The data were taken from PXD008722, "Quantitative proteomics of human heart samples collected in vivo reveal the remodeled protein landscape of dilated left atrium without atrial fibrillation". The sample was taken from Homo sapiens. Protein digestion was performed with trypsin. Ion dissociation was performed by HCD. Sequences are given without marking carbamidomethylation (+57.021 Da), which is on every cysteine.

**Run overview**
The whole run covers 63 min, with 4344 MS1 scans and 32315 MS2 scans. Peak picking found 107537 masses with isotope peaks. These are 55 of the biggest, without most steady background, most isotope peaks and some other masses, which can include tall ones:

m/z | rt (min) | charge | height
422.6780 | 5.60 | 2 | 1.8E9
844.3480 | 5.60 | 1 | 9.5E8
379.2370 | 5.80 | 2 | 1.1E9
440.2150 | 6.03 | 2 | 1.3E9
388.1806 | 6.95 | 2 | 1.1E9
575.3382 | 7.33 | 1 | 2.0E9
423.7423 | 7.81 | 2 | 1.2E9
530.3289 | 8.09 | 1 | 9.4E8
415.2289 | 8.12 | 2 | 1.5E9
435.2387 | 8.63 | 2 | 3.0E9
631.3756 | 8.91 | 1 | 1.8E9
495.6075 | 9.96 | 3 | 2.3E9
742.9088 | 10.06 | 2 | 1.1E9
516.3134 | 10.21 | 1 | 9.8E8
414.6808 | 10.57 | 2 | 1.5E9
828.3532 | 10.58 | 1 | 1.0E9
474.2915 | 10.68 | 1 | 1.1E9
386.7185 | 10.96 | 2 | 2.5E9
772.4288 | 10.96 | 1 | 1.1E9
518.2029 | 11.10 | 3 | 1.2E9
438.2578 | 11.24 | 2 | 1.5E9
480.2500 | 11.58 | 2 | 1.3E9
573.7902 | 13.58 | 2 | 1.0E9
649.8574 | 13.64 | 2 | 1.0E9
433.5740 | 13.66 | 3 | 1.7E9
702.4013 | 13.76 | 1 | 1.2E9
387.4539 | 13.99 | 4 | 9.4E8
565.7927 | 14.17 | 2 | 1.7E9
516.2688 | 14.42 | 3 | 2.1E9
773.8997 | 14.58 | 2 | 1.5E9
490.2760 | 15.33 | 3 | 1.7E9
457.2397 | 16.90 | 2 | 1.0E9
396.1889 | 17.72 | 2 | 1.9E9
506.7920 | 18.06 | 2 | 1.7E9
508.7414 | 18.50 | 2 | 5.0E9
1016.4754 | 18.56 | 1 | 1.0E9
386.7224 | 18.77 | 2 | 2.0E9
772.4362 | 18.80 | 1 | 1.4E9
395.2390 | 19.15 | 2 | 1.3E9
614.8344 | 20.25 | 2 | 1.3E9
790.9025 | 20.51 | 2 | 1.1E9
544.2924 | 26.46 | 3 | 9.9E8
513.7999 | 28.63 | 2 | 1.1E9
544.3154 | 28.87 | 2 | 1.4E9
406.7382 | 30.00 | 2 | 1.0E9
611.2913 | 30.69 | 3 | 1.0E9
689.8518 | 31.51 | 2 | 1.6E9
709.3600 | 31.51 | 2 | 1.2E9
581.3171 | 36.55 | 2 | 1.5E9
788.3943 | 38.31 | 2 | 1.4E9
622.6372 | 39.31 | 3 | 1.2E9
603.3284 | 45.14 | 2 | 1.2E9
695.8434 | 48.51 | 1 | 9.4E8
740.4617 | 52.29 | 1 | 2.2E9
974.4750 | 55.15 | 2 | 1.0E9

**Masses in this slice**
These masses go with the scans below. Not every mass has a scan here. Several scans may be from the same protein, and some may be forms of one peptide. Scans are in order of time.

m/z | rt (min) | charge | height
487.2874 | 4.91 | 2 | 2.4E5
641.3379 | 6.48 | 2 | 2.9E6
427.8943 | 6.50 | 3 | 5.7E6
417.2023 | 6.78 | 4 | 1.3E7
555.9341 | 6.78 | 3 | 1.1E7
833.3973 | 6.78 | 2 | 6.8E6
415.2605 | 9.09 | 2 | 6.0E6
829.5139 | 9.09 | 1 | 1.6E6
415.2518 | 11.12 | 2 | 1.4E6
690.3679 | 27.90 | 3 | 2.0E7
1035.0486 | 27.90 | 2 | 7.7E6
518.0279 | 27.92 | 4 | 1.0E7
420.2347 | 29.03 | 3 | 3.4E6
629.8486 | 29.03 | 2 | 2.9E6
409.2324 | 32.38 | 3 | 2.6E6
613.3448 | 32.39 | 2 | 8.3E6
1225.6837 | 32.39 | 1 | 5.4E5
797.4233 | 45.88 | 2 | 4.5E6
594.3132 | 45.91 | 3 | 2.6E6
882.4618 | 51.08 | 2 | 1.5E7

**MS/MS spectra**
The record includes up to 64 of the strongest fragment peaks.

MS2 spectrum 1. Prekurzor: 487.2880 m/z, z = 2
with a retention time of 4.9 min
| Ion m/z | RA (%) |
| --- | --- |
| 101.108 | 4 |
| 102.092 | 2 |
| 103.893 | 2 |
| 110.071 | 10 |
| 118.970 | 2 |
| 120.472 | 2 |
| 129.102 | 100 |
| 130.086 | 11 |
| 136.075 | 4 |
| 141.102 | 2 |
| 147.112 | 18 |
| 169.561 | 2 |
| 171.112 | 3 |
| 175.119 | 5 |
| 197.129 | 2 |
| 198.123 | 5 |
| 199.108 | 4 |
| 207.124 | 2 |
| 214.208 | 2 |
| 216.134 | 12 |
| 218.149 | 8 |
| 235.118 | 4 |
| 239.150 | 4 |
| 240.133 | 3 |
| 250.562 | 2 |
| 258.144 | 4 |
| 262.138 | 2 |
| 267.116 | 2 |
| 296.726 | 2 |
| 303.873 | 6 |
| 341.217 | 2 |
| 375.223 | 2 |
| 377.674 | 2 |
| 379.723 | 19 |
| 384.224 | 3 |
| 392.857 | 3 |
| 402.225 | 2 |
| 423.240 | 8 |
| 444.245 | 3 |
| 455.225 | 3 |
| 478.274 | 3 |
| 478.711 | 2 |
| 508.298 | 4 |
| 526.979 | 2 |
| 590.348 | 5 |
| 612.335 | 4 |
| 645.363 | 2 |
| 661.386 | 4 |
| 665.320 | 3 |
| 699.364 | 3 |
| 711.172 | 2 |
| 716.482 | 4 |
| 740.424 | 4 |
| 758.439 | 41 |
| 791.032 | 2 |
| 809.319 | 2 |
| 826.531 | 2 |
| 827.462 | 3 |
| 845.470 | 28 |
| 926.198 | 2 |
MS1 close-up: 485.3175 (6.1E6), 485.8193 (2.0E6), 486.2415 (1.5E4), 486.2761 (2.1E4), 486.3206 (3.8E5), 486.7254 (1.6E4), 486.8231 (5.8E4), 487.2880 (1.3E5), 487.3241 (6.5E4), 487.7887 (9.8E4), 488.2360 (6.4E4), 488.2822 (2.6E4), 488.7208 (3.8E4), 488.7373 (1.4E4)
Best match: KSPASKLDK
Estimated confidence: firm, 99%
Could also be: none in contention
From: Dystonin (DST, Q03001)
Peak assignments: a1 (101.11), y1-H2O (129.10), y1-NH3 (130.09), y1 (147.11), b2-H2O (198.12), b2-NH3 (199.11), b2 (216.13), y2 (262.14), y3 (375.22), y7^2+ (379.72), b4 (384.22), y8^2+ (423.24), internal-SKLD (444.25), y5 (590.35), internal-PASKLD (612.34), y6 (661.39), y7-H2O (740.42), y7 (758.44), b8 (827.46), y8 (845.47)

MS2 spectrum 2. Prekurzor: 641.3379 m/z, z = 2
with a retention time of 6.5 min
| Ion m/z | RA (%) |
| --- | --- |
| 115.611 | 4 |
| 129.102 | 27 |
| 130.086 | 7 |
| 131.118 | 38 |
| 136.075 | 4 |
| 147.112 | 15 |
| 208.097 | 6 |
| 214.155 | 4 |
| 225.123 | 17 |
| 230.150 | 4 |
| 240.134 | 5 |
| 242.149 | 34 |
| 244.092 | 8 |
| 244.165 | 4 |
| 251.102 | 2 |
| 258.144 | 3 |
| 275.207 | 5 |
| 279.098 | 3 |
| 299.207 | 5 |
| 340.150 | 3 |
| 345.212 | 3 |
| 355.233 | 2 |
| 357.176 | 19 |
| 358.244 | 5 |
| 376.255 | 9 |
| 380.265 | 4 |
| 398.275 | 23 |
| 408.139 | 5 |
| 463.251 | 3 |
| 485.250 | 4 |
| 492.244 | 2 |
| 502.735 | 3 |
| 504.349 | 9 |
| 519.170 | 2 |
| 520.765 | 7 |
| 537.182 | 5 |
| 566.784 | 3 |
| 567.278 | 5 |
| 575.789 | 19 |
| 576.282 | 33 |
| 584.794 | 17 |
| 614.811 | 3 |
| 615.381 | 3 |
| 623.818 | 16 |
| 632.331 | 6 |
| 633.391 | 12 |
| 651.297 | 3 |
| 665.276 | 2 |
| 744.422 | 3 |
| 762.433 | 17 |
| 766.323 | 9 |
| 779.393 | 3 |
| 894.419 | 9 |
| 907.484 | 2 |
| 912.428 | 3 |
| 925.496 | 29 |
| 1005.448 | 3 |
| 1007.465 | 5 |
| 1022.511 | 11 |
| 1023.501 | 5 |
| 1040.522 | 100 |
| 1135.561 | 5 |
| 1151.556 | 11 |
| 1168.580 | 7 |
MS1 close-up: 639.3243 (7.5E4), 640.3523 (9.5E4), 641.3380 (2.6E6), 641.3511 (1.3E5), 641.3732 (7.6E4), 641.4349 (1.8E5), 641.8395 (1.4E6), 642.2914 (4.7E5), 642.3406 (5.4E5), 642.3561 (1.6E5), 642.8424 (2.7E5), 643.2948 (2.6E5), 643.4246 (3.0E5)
Best match: LQDYEEKTKK
Estimated confidence: firm, 99%
Could also be: none in contention
From: Ezrin (EZR, P15311)
Peak assignments: y1-H2O (129.10), y1-NH3 (130.09), Y immonium (136.08), y1 (147.11), a2 (214.16), b2-NH3 (225.12), internal-KT (230.15), internal-EK-H2O (240.13), b2 (242.15), internal-QD (244.09), internal-DY-CO (251.10), internal-EK (258.14), y2 (275.21), internal-DY (279.10), b3-NH3 (340.15), b3 (357.18), y3-H2O (358.24), y3 (376.26), internal-DYE (408.14), y7^2+ (463.25), y4 (504.35), y8^2+ (520.77), internal-DYEE (537.18), y9-H2O^2+ (575.79), y9-NH3^2+ (576.28), y9^2+ (584.79), y5-H2O (615.38), precursor-H2O^2+ (632.33), y5 (633.39), y6-H2O (744.42), y6 (762.43), y7-H2O (907.48), y7 (925.50), b8 (1007.47), y8-H2O (1022.51), y8-NH3 (1023.50), y8 (1040.52), b9 (1135.56), y9-NH3 (1151.56), y9 (1168.58)

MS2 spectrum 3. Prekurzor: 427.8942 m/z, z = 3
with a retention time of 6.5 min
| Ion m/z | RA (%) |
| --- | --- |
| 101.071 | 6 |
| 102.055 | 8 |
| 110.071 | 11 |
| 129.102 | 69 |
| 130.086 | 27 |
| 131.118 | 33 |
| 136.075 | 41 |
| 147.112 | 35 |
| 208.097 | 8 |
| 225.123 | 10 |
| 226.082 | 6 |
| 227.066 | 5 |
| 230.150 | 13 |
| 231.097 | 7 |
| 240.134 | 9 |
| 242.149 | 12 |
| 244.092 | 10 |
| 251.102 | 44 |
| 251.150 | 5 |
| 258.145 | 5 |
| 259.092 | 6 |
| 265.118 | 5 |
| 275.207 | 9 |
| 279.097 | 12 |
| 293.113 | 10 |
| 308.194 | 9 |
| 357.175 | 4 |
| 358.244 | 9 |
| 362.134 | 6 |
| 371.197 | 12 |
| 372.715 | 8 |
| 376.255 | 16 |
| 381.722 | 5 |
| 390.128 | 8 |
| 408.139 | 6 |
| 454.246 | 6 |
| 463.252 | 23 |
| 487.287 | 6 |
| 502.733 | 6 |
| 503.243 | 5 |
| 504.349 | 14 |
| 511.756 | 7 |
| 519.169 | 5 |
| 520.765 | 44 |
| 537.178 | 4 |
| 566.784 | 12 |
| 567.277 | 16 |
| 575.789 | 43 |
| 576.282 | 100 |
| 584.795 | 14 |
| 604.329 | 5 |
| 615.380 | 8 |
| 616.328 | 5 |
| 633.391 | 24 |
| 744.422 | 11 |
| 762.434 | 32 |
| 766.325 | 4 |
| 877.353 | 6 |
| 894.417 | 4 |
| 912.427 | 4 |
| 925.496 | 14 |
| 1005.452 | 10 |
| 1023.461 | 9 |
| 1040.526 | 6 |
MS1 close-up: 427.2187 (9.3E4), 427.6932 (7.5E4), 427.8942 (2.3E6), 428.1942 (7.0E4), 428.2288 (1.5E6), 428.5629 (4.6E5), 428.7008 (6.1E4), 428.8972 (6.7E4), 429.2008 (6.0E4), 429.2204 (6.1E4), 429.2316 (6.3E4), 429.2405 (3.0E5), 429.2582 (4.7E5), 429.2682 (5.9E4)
Same neutral mass as scan 2, at another charge and at about the same time. The peaks in common include scan 2's y4, y5, y6, y7, y7^2+, y8, y8^2+ and y9^2+.
Best match: LQDYEEKTKK
Estimated confidence: firm, 99%
Could also be: none in contention
From: Ezrin (EZR, P15311)
Peak assignments: Q immonium (101.07), E immonium (102.06), y1-H2O (129.10), y1-NH3 (130.09), Y immonium (136.08), y1 (147.11), b2-NH3 (225.12), internal-KT (230.15), internal-EE-CO (231.10), internal-EK-H2O (240.13), b2 (242.15), internal-QD (244.09), internal-DY-CO (251.10), internal-EK (258.15), internal-EE (259.09), internal-YE-CO (265.12), y2 (275.21), internal-DY (279.10), internal-YE (293.11), y5-H2O^2+ (308.19), b3 (357.18), y3-H2O (358.24), y6-H2O^2+ (372.72), y3 (376.26), y6^2+ (381.72), internal-DYE-H2O (390.13), internal-DYE (408.14), y7-H2O^2+ (454.25), y7^2+ (463.25), internal-EKTK (487.29), y4 (504.35), y8-H2O^2+ (511.76), y8^2+ (520.77), internal-DYEE (537.18), y9-H2O^2+ (575.79), y9-NH3^2+ (576.28), y9^2+ (584.80), y5-H2O (615.38), y5 (633.39), y6-H2O (744.42), y6 (762.43), y7 (925.50), y8 (1040.53)

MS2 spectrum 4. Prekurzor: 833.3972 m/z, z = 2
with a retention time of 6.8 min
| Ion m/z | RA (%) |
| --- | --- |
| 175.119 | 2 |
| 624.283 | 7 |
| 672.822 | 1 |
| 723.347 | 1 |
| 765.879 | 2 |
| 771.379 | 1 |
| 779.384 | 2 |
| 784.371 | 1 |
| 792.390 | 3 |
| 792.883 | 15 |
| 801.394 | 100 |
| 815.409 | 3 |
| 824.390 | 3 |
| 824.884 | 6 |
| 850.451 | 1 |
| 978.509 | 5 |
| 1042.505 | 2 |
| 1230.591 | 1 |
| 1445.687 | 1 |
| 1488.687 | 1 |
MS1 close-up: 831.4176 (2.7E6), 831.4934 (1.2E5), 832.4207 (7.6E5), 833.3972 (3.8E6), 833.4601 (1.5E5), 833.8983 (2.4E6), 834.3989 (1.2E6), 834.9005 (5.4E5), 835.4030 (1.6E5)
Best match: RTHNDIIHNENM(ox)R
Estimated confidence: good, 90%
Could also be: none in contention
From: Ezrin (EZR, P15311)
Peak assignments: y1 (175.12), b5 (624.28), b11^2+ (672.82), precursor-CH4SO^2+ (801.39), precursor-H2O^2+ (824.39), precursor-NH3^2+ (824.88), b7 (850.45), y8-CH4SO (978.51), y8 (1042.51), b10 (1230.59), y12-CH4SO (1445.69)

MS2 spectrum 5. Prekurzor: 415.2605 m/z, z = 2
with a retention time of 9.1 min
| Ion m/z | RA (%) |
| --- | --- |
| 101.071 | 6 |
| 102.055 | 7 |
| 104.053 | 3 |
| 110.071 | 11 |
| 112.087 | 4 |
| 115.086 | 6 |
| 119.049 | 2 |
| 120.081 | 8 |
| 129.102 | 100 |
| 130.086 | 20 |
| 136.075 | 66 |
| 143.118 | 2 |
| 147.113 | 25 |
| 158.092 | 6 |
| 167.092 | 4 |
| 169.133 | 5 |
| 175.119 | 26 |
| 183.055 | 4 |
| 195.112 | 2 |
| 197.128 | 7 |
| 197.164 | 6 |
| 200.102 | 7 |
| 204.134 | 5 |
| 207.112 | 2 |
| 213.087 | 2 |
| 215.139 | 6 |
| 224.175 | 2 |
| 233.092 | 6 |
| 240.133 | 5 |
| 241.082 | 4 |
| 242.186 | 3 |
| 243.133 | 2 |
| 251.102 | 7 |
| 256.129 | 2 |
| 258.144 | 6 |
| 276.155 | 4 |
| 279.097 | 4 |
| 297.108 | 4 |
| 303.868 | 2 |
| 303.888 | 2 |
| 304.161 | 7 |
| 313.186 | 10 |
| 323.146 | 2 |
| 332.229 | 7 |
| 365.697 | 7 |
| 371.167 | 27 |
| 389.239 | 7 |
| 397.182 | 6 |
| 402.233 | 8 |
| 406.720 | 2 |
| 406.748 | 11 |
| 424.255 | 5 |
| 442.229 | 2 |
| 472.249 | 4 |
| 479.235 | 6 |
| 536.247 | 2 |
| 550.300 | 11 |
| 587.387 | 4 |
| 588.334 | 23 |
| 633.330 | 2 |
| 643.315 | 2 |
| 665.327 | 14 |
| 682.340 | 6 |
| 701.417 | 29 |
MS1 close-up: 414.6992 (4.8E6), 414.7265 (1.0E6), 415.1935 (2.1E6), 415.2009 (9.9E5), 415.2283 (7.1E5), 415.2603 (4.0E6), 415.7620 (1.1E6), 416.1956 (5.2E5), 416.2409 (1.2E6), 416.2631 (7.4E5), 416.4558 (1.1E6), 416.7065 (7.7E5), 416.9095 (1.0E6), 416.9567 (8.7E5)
Best match: KLAQLEK
Estimated confidence: firm, 99%
Could also be: none in contention
From: Guanylate-binding protein 1 (GBP1, P32455) (or a close relative)
Peak assignments: Q immonium (101.07), E immonium (102.06), y1-H2O (129.10), y1-NH3 (130.09), y1 (147.11), b2-H2O (224.18), b2 (242.19), y2-H2O (258.14), y2 (276.16), internal-LAQ (313.19), y3 (389.24), precursor-NH3^2+ (406.75), b4-NH3 (424.26), internal-AQLE (442.23), y5 (588.33), y6 (701.42)

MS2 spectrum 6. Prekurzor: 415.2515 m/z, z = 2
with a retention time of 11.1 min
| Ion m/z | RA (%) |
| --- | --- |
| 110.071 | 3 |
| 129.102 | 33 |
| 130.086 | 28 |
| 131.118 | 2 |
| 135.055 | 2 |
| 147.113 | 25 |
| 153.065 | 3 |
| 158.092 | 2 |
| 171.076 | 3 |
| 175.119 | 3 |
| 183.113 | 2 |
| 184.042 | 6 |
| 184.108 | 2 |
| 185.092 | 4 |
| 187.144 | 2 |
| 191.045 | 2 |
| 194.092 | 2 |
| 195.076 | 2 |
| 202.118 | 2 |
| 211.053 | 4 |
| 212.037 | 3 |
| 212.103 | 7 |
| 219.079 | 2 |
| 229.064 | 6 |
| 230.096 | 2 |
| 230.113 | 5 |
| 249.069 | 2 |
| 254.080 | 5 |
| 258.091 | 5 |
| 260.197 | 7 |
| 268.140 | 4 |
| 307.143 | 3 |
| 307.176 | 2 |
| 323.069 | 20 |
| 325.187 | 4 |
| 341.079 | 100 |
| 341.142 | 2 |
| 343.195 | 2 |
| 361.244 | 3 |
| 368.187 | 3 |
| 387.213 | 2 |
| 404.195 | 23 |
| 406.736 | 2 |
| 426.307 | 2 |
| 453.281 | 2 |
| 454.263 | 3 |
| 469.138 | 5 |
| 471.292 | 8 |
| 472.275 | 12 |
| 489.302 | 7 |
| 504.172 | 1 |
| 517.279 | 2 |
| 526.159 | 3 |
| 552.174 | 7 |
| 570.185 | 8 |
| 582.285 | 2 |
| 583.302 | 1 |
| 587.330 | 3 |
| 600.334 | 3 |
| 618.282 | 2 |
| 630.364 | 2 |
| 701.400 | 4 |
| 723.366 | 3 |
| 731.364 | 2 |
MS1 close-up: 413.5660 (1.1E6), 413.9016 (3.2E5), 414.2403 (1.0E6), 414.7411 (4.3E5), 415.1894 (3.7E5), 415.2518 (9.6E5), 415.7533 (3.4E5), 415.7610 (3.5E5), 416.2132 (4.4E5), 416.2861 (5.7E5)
Best match: KALIPCK
Estimated confidence: firm, 99%
Could also be: none in contention
From: Mammalian ependymin-related protein 1 (EPDR1, Q9UM22)
Peak assignments: y1-H2O (129.10), y1-NH3 (130.09), y1 (147.11), b2-NH3 (183.11), y2 (307.14), y5-NH3^2+ (307.18), y3 (404.20), precursor-NH3^2+ (406.74), b4 (426.31), y4 (517.28), y5 (630.36), y6 (701.40)

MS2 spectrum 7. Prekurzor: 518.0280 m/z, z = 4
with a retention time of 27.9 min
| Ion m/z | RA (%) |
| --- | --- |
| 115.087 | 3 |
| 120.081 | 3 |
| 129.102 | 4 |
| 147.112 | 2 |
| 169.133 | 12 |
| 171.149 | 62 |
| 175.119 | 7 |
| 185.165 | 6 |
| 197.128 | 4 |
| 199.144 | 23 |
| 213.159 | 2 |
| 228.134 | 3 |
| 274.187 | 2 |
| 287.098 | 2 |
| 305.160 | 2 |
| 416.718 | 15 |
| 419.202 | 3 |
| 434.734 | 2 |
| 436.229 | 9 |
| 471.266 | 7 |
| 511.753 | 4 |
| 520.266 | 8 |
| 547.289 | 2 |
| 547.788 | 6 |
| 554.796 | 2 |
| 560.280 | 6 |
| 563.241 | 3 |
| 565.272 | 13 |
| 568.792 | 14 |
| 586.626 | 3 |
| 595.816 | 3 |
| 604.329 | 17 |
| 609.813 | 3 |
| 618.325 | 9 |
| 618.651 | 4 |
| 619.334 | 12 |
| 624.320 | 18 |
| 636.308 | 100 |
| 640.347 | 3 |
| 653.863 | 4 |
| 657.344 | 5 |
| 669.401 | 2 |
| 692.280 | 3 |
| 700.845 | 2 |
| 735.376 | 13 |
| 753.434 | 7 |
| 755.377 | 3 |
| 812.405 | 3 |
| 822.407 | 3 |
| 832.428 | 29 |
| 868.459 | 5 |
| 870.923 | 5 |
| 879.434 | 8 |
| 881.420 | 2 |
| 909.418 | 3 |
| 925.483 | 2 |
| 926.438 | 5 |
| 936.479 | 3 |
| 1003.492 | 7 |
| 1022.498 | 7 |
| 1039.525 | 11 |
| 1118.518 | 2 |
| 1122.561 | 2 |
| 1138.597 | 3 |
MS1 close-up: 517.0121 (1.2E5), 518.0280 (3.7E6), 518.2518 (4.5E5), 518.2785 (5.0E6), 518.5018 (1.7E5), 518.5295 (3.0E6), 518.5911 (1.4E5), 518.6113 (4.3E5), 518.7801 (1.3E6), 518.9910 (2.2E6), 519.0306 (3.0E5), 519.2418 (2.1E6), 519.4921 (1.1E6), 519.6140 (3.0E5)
Best match: VVLNSRPGKN(deam)GNPVAENFR
Estimated confidence: good, 95%
Could also be: none in contention
From: Prostaglandin reductase 2 (PTGR2, Q8N8N7)
Peak assignments: F immonium (120.08), internal-PV-CO (169.13), a2 (171.15), y1 (175.12), internal-VL-CO (185.17), internal-PV (197.13), b2 (199.14), internal-VL (213.16), internal-LN (228.13), internal-N(deam)GN (287.10), y2-NH3 (305.16), y7^2+ (416.72), y3-NH3 (419.20), y3 (436.23), internal-LNSR (471.27), y4 (565.27), y16^3+ (586.63), b12^2+ (619.33), y17^3+ (624.32), y5 (636.31), y18^3+ (657.34), b6 (669.40), y13^2+ (700.85), y6 (735.38), y15^2+ (822.41), y7 (832.43), y16-NH3^2+ (870.92), y16^2+ (879.43), y9 (1003.49), y10 (1118.52)

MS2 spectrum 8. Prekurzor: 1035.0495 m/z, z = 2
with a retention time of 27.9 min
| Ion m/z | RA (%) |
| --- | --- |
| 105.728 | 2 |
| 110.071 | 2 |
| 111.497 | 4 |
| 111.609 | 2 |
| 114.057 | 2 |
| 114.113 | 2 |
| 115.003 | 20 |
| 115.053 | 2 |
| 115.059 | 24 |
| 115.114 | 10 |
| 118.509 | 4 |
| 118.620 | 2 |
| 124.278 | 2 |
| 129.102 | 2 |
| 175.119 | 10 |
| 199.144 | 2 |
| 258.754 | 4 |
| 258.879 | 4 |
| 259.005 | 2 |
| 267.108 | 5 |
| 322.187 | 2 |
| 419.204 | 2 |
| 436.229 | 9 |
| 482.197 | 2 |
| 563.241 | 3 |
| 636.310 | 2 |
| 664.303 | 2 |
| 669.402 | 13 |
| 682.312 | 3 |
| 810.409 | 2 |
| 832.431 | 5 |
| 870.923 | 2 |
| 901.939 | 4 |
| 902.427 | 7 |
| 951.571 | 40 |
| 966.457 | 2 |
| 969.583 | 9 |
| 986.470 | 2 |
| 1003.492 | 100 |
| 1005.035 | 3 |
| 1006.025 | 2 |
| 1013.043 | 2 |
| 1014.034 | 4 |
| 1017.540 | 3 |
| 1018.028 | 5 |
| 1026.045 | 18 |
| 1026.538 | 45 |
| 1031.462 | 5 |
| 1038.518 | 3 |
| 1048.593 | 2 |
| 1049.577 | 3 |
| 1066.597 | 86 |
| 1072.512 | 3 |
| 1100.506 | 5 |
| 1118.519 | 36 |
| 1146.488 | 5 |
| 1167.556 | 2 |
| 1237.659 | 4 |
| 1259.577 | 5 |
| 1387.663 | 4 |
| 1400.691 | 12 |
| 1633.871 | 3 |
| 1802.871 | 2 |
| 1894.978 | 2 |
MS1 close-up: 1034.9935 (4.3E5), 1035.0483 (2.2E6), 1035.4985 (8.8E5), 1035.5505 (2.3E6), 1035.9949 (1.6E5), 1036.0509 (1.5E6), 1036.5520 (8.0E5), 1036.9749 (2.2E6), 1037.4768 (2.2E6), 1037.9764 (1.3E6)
The same neutral mass as scan 7, in a different charge state and at about the same time. Shared peaks include scan 7's b2, b6, y1, y3, y5, y7, y9 and y10.
Best match: VVLNSRPGKN(deam)GNPVAENFR
Estimated confidence: firm, 99%
Could also be: none in contention
From: Prostaglandin reductase 2 (PTGR2, Q8N8N7)
Peak assignments: y1 (175.12), b2 (199.14), y2 (322.19), y3-NH3 (419.20), y3 (436.23), y5 (636.31), b6 (669.40), y7 (832.43), y16-NH3^2+ (870.92), b9 (951.57), y9-NH3 (986.47), y9 (1003.49), precursor-H2O^2+ (1026.05), precursor-NH3^2+ (1026.54), b10-H2O (1048.59), b10-NH3 (1049.58), b10 (1066.60), y10-H2O (1100.51), y10 (1118.52), b12 (1237.66), y13 (1400.69), b16 (1633.87), b18 (1894.98)

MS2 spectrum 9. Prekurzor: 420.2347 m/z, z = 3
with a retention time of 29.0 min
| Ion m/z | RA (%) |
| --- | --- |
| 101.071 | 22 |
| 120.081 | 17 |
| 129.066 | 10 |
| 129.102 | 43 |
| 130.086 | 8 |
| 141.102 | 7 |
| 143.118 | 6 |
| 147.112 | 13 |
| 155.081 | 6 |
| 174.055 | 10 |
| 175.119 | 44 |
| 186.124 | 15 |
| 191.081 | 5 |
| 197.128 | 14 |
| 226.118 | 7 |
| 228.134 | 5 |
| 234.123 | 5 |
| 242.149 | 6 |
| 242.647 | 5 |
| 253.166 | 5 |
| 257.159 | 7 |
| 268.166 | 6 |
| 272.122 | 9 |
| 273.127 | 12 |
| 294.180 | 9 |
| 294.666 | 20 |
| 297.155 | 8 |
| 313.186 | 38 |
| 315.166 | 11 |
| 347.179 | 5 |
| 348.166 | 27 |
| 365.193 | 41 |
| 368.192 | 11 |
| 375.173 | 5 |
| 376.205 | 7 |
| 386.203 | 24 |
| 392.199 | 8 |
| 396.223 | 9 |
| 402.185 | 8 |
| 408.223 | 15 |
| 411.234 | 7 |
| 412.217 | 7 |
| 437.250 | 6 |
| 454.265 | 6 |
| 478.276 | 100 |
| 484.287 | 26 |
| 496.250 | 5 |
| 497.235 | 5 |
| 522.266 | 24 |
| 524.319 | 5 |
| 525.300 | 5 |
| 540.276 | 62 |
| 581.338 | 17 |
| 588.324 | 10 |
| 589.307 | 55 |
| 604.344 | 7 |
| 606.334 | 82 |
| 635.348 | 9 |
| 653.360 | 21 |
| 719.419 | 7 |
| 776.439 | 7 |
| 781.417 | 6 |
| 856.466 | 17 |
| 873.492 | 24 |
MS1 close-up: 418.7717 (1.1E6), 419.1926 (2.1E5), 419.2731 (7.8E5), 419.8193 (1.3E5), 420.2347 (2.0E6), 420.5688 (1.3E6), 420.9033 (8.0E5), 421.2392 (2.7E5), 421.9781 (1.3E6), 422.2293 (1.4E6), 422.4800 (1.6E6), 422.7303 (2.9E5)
Best match: AGKEPGLQIW(kyn)R
Estimated confidence: good, 90%
Could also be: none in contention
From: Gelsolin (GSN, P06396)
Peak assignments: a2 (101.07), b3-H2O^2+ (120.08), b2 (129.07), internal-PG (155.08), y1 (175.12), internal-GK (186.12), internal-LQ (242.15), b3 (257.16), internal-PGL (268.17), internal-GKE-H2O (297.16), internal-GKE (315.17), y2-H2O (347.18), y2-NH3 (348.17), y2 (365.19), b4-H2O (368.19), b4 (386.20), internal-PGLQ (396.22), internal-GKEP (412.22), y7^2+ (437.25), y3 (478.28), b6-H2O (522.27), b6 (540.28), y4-H2O (588.32), y4-NH3 (589.31), y4 (606.33), b7-H2O (635.35), b7 (653.36), y5 (719.42), y6 (776.44), b8 (781.42), y7-NH3 (856.47), y7 (873.49)

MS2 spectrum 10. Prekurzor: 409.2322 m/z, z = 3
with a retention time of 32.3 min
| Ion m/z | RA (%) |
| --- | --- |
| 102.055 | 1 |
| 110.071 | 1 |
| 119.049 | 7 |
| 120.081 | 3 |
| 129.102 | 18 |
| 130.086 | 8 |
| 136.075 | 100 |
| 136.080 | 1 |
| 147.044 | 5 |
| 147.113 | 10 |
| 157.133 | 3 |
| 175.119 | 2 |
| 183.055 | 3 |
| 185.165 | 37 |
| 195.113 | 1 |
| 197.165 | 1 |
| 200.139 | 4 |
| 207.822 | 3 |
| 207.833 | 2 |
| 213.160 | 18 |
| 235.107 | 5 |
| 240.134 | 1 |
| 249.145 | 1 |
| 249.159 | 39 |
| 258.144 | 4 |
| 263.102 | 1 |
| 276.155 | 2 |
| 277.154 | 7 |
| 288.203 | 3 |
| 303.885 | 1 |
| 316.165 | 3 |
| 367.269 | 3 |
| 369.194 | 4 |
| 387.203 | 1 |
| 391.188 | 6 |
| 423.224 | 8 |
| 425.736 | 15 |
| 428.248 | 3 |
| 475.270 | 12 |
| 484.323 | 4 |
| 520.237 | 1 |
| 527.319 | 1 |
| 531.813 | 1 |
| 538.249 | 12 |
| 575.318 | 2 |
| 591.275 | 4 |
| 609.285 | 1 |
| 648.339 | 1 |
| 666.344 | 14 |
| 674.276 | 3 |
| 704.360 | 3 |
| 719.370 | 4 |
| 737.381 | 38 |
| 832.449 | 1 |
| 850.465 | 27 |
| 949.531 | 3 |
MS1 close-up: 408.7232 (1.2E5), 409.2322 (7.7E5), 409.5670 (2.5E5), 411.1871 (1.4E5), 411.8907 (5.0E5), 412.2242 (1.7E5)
Best match: YIVLAKDFEK
Estimated confidence: firm, 99%
Could also be: none in contention
From: 26S proteasome regulatory subunit 6B (PSMC4, P43686)
Peak assignments: E immonium (102.06), F immonium (120.08), y1-H2O (129.10), y1-NH3 (130.09), Y immonium (136.08), y1 (147.11), internal-IV-CO (185.17), internal-AK (200.14), internal-IV (213.16), internal-DF-CO (235.11), a2 (249.16), y2-H2O (258.14), internal-DF (263.10), y2 (276.16), b2 (277.15), y6^2+ (369.19), y3 (423.22), y7^2+ (425.74), internal-LAKD (428.25), y8^2+ (475.27), y4-H2O (520.24), y9^2+ (531.81), y4 (538.25), y5-H2O (648.34), y5 (666.34), y6-H2O (719.37), y6 (737.38), y7-H2O (832.45), y7 (850.47), y8 (949.53)

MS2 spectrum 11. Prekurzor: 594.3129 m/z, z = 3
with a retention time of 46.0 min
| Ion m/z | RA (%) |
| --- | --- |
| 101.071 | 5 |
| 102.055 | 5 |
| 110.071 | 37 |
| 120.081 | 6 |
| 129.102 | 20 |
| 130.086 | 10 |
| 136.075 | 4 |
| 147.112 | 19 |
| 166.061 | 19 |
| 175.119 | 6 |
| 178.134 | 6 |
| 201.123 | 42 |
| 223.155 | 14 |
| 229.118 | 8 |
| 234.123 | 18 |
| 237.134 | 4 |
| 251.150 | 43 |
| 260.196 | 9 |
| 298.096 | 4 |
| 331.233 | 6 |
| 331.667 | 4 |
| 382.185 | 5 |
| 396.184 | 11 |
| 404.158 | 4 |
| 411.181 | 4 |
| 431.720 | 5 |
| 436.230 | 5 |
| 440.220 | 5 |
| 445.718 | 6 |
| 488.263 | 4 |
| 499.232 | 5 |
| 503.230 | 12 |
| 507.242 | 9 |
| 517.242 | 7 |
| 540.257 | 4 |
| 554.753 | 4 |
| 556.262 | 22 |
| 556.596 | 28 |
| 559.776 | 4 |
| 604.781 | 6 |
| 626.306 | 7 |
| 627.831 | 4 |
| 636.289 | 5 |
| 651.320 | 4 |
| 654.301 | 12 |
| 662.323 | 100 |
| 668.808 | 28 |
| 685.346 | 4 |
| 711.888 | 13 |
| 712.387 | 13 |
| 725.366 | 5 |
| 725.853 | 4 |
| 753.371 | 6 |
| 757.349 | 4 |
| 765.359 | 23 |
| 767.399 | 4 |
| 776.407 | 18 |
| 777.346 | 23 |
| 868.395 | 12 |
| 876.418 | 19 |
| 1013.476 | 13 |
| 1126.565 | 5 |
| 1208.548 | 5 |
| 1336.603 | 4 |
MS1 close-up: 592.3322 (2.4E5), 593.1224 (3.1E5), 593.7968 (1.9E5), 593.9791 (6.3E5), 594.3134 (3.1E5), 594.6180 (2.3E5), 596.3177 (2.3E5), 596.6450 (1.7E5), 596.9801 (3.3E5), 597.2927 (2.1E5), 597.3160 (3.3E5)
Best match: unknown

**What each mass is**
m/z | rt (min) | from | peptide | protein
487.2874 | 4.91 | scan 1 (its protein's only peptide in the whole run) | KSPASKLDK | DST (rests on one peptide)
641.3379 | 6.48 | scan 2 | LQDYEEKTKK | EZR
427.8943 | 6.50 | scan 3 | LQDYEEKTKK | EZR
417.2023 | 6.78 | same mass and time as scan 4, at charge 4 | RTHNDIIHNENM(ox)R | EZR
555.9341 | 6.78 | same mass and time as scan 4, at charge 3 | RTHNDIIHNENM(ox)R | EZR
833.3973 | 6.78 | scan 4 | RTHNDIIHNENM(ox)R | EZR
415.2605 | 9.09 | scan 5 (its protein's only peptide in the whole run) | KLAQLEK | GBP1 (or a close relative) (rests on one peptide)
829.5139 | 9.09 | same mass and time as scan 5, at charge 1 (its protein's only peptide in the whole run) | KLAQLEK | GBP1 (or a close relative) (rests on one peptide)
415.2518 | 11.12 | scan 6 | KALIPCK | EPDR1
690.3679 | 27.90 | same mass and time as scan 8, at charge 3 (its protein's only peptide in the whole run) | VVLNSRPGKN(deam)GNPVAENFR | PTGR2 (rests on one peptide)
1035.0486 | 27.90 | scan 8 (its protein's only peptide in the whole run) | VVLNSRPGKN(deam)GNPVAENFR | PTGR2 (rests on one peptide)
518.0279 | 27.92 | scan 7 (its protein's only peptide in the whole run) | VVLNSRPGKN(deam)GNPVAENFR | PTGR2 (rests on one peptide)
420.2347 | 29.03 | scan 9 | AGKEPGLQIW(kyn)R | GSN
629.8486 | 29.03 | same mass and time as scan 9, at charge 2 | AGKEPGLQIW(kyn)R | GSN
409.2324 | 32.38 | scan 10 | YIVLAKDFEK | PSMC4
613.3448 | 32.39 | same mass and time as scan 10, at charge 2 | YIVLAKDFEK | PSMC4
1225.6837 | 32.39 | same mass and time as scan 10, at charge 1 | YIVLAKDFEK | PSMC4
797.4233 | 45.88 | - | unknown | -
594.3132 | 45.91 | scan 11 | unknown | -
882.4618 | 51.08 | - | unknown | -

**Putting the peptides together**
- Scans 2, 3 and 4: 2 peptides of Ezrin (EZR, P15311). These scans cover residues 351-360 and 547-559 of its 586 residues.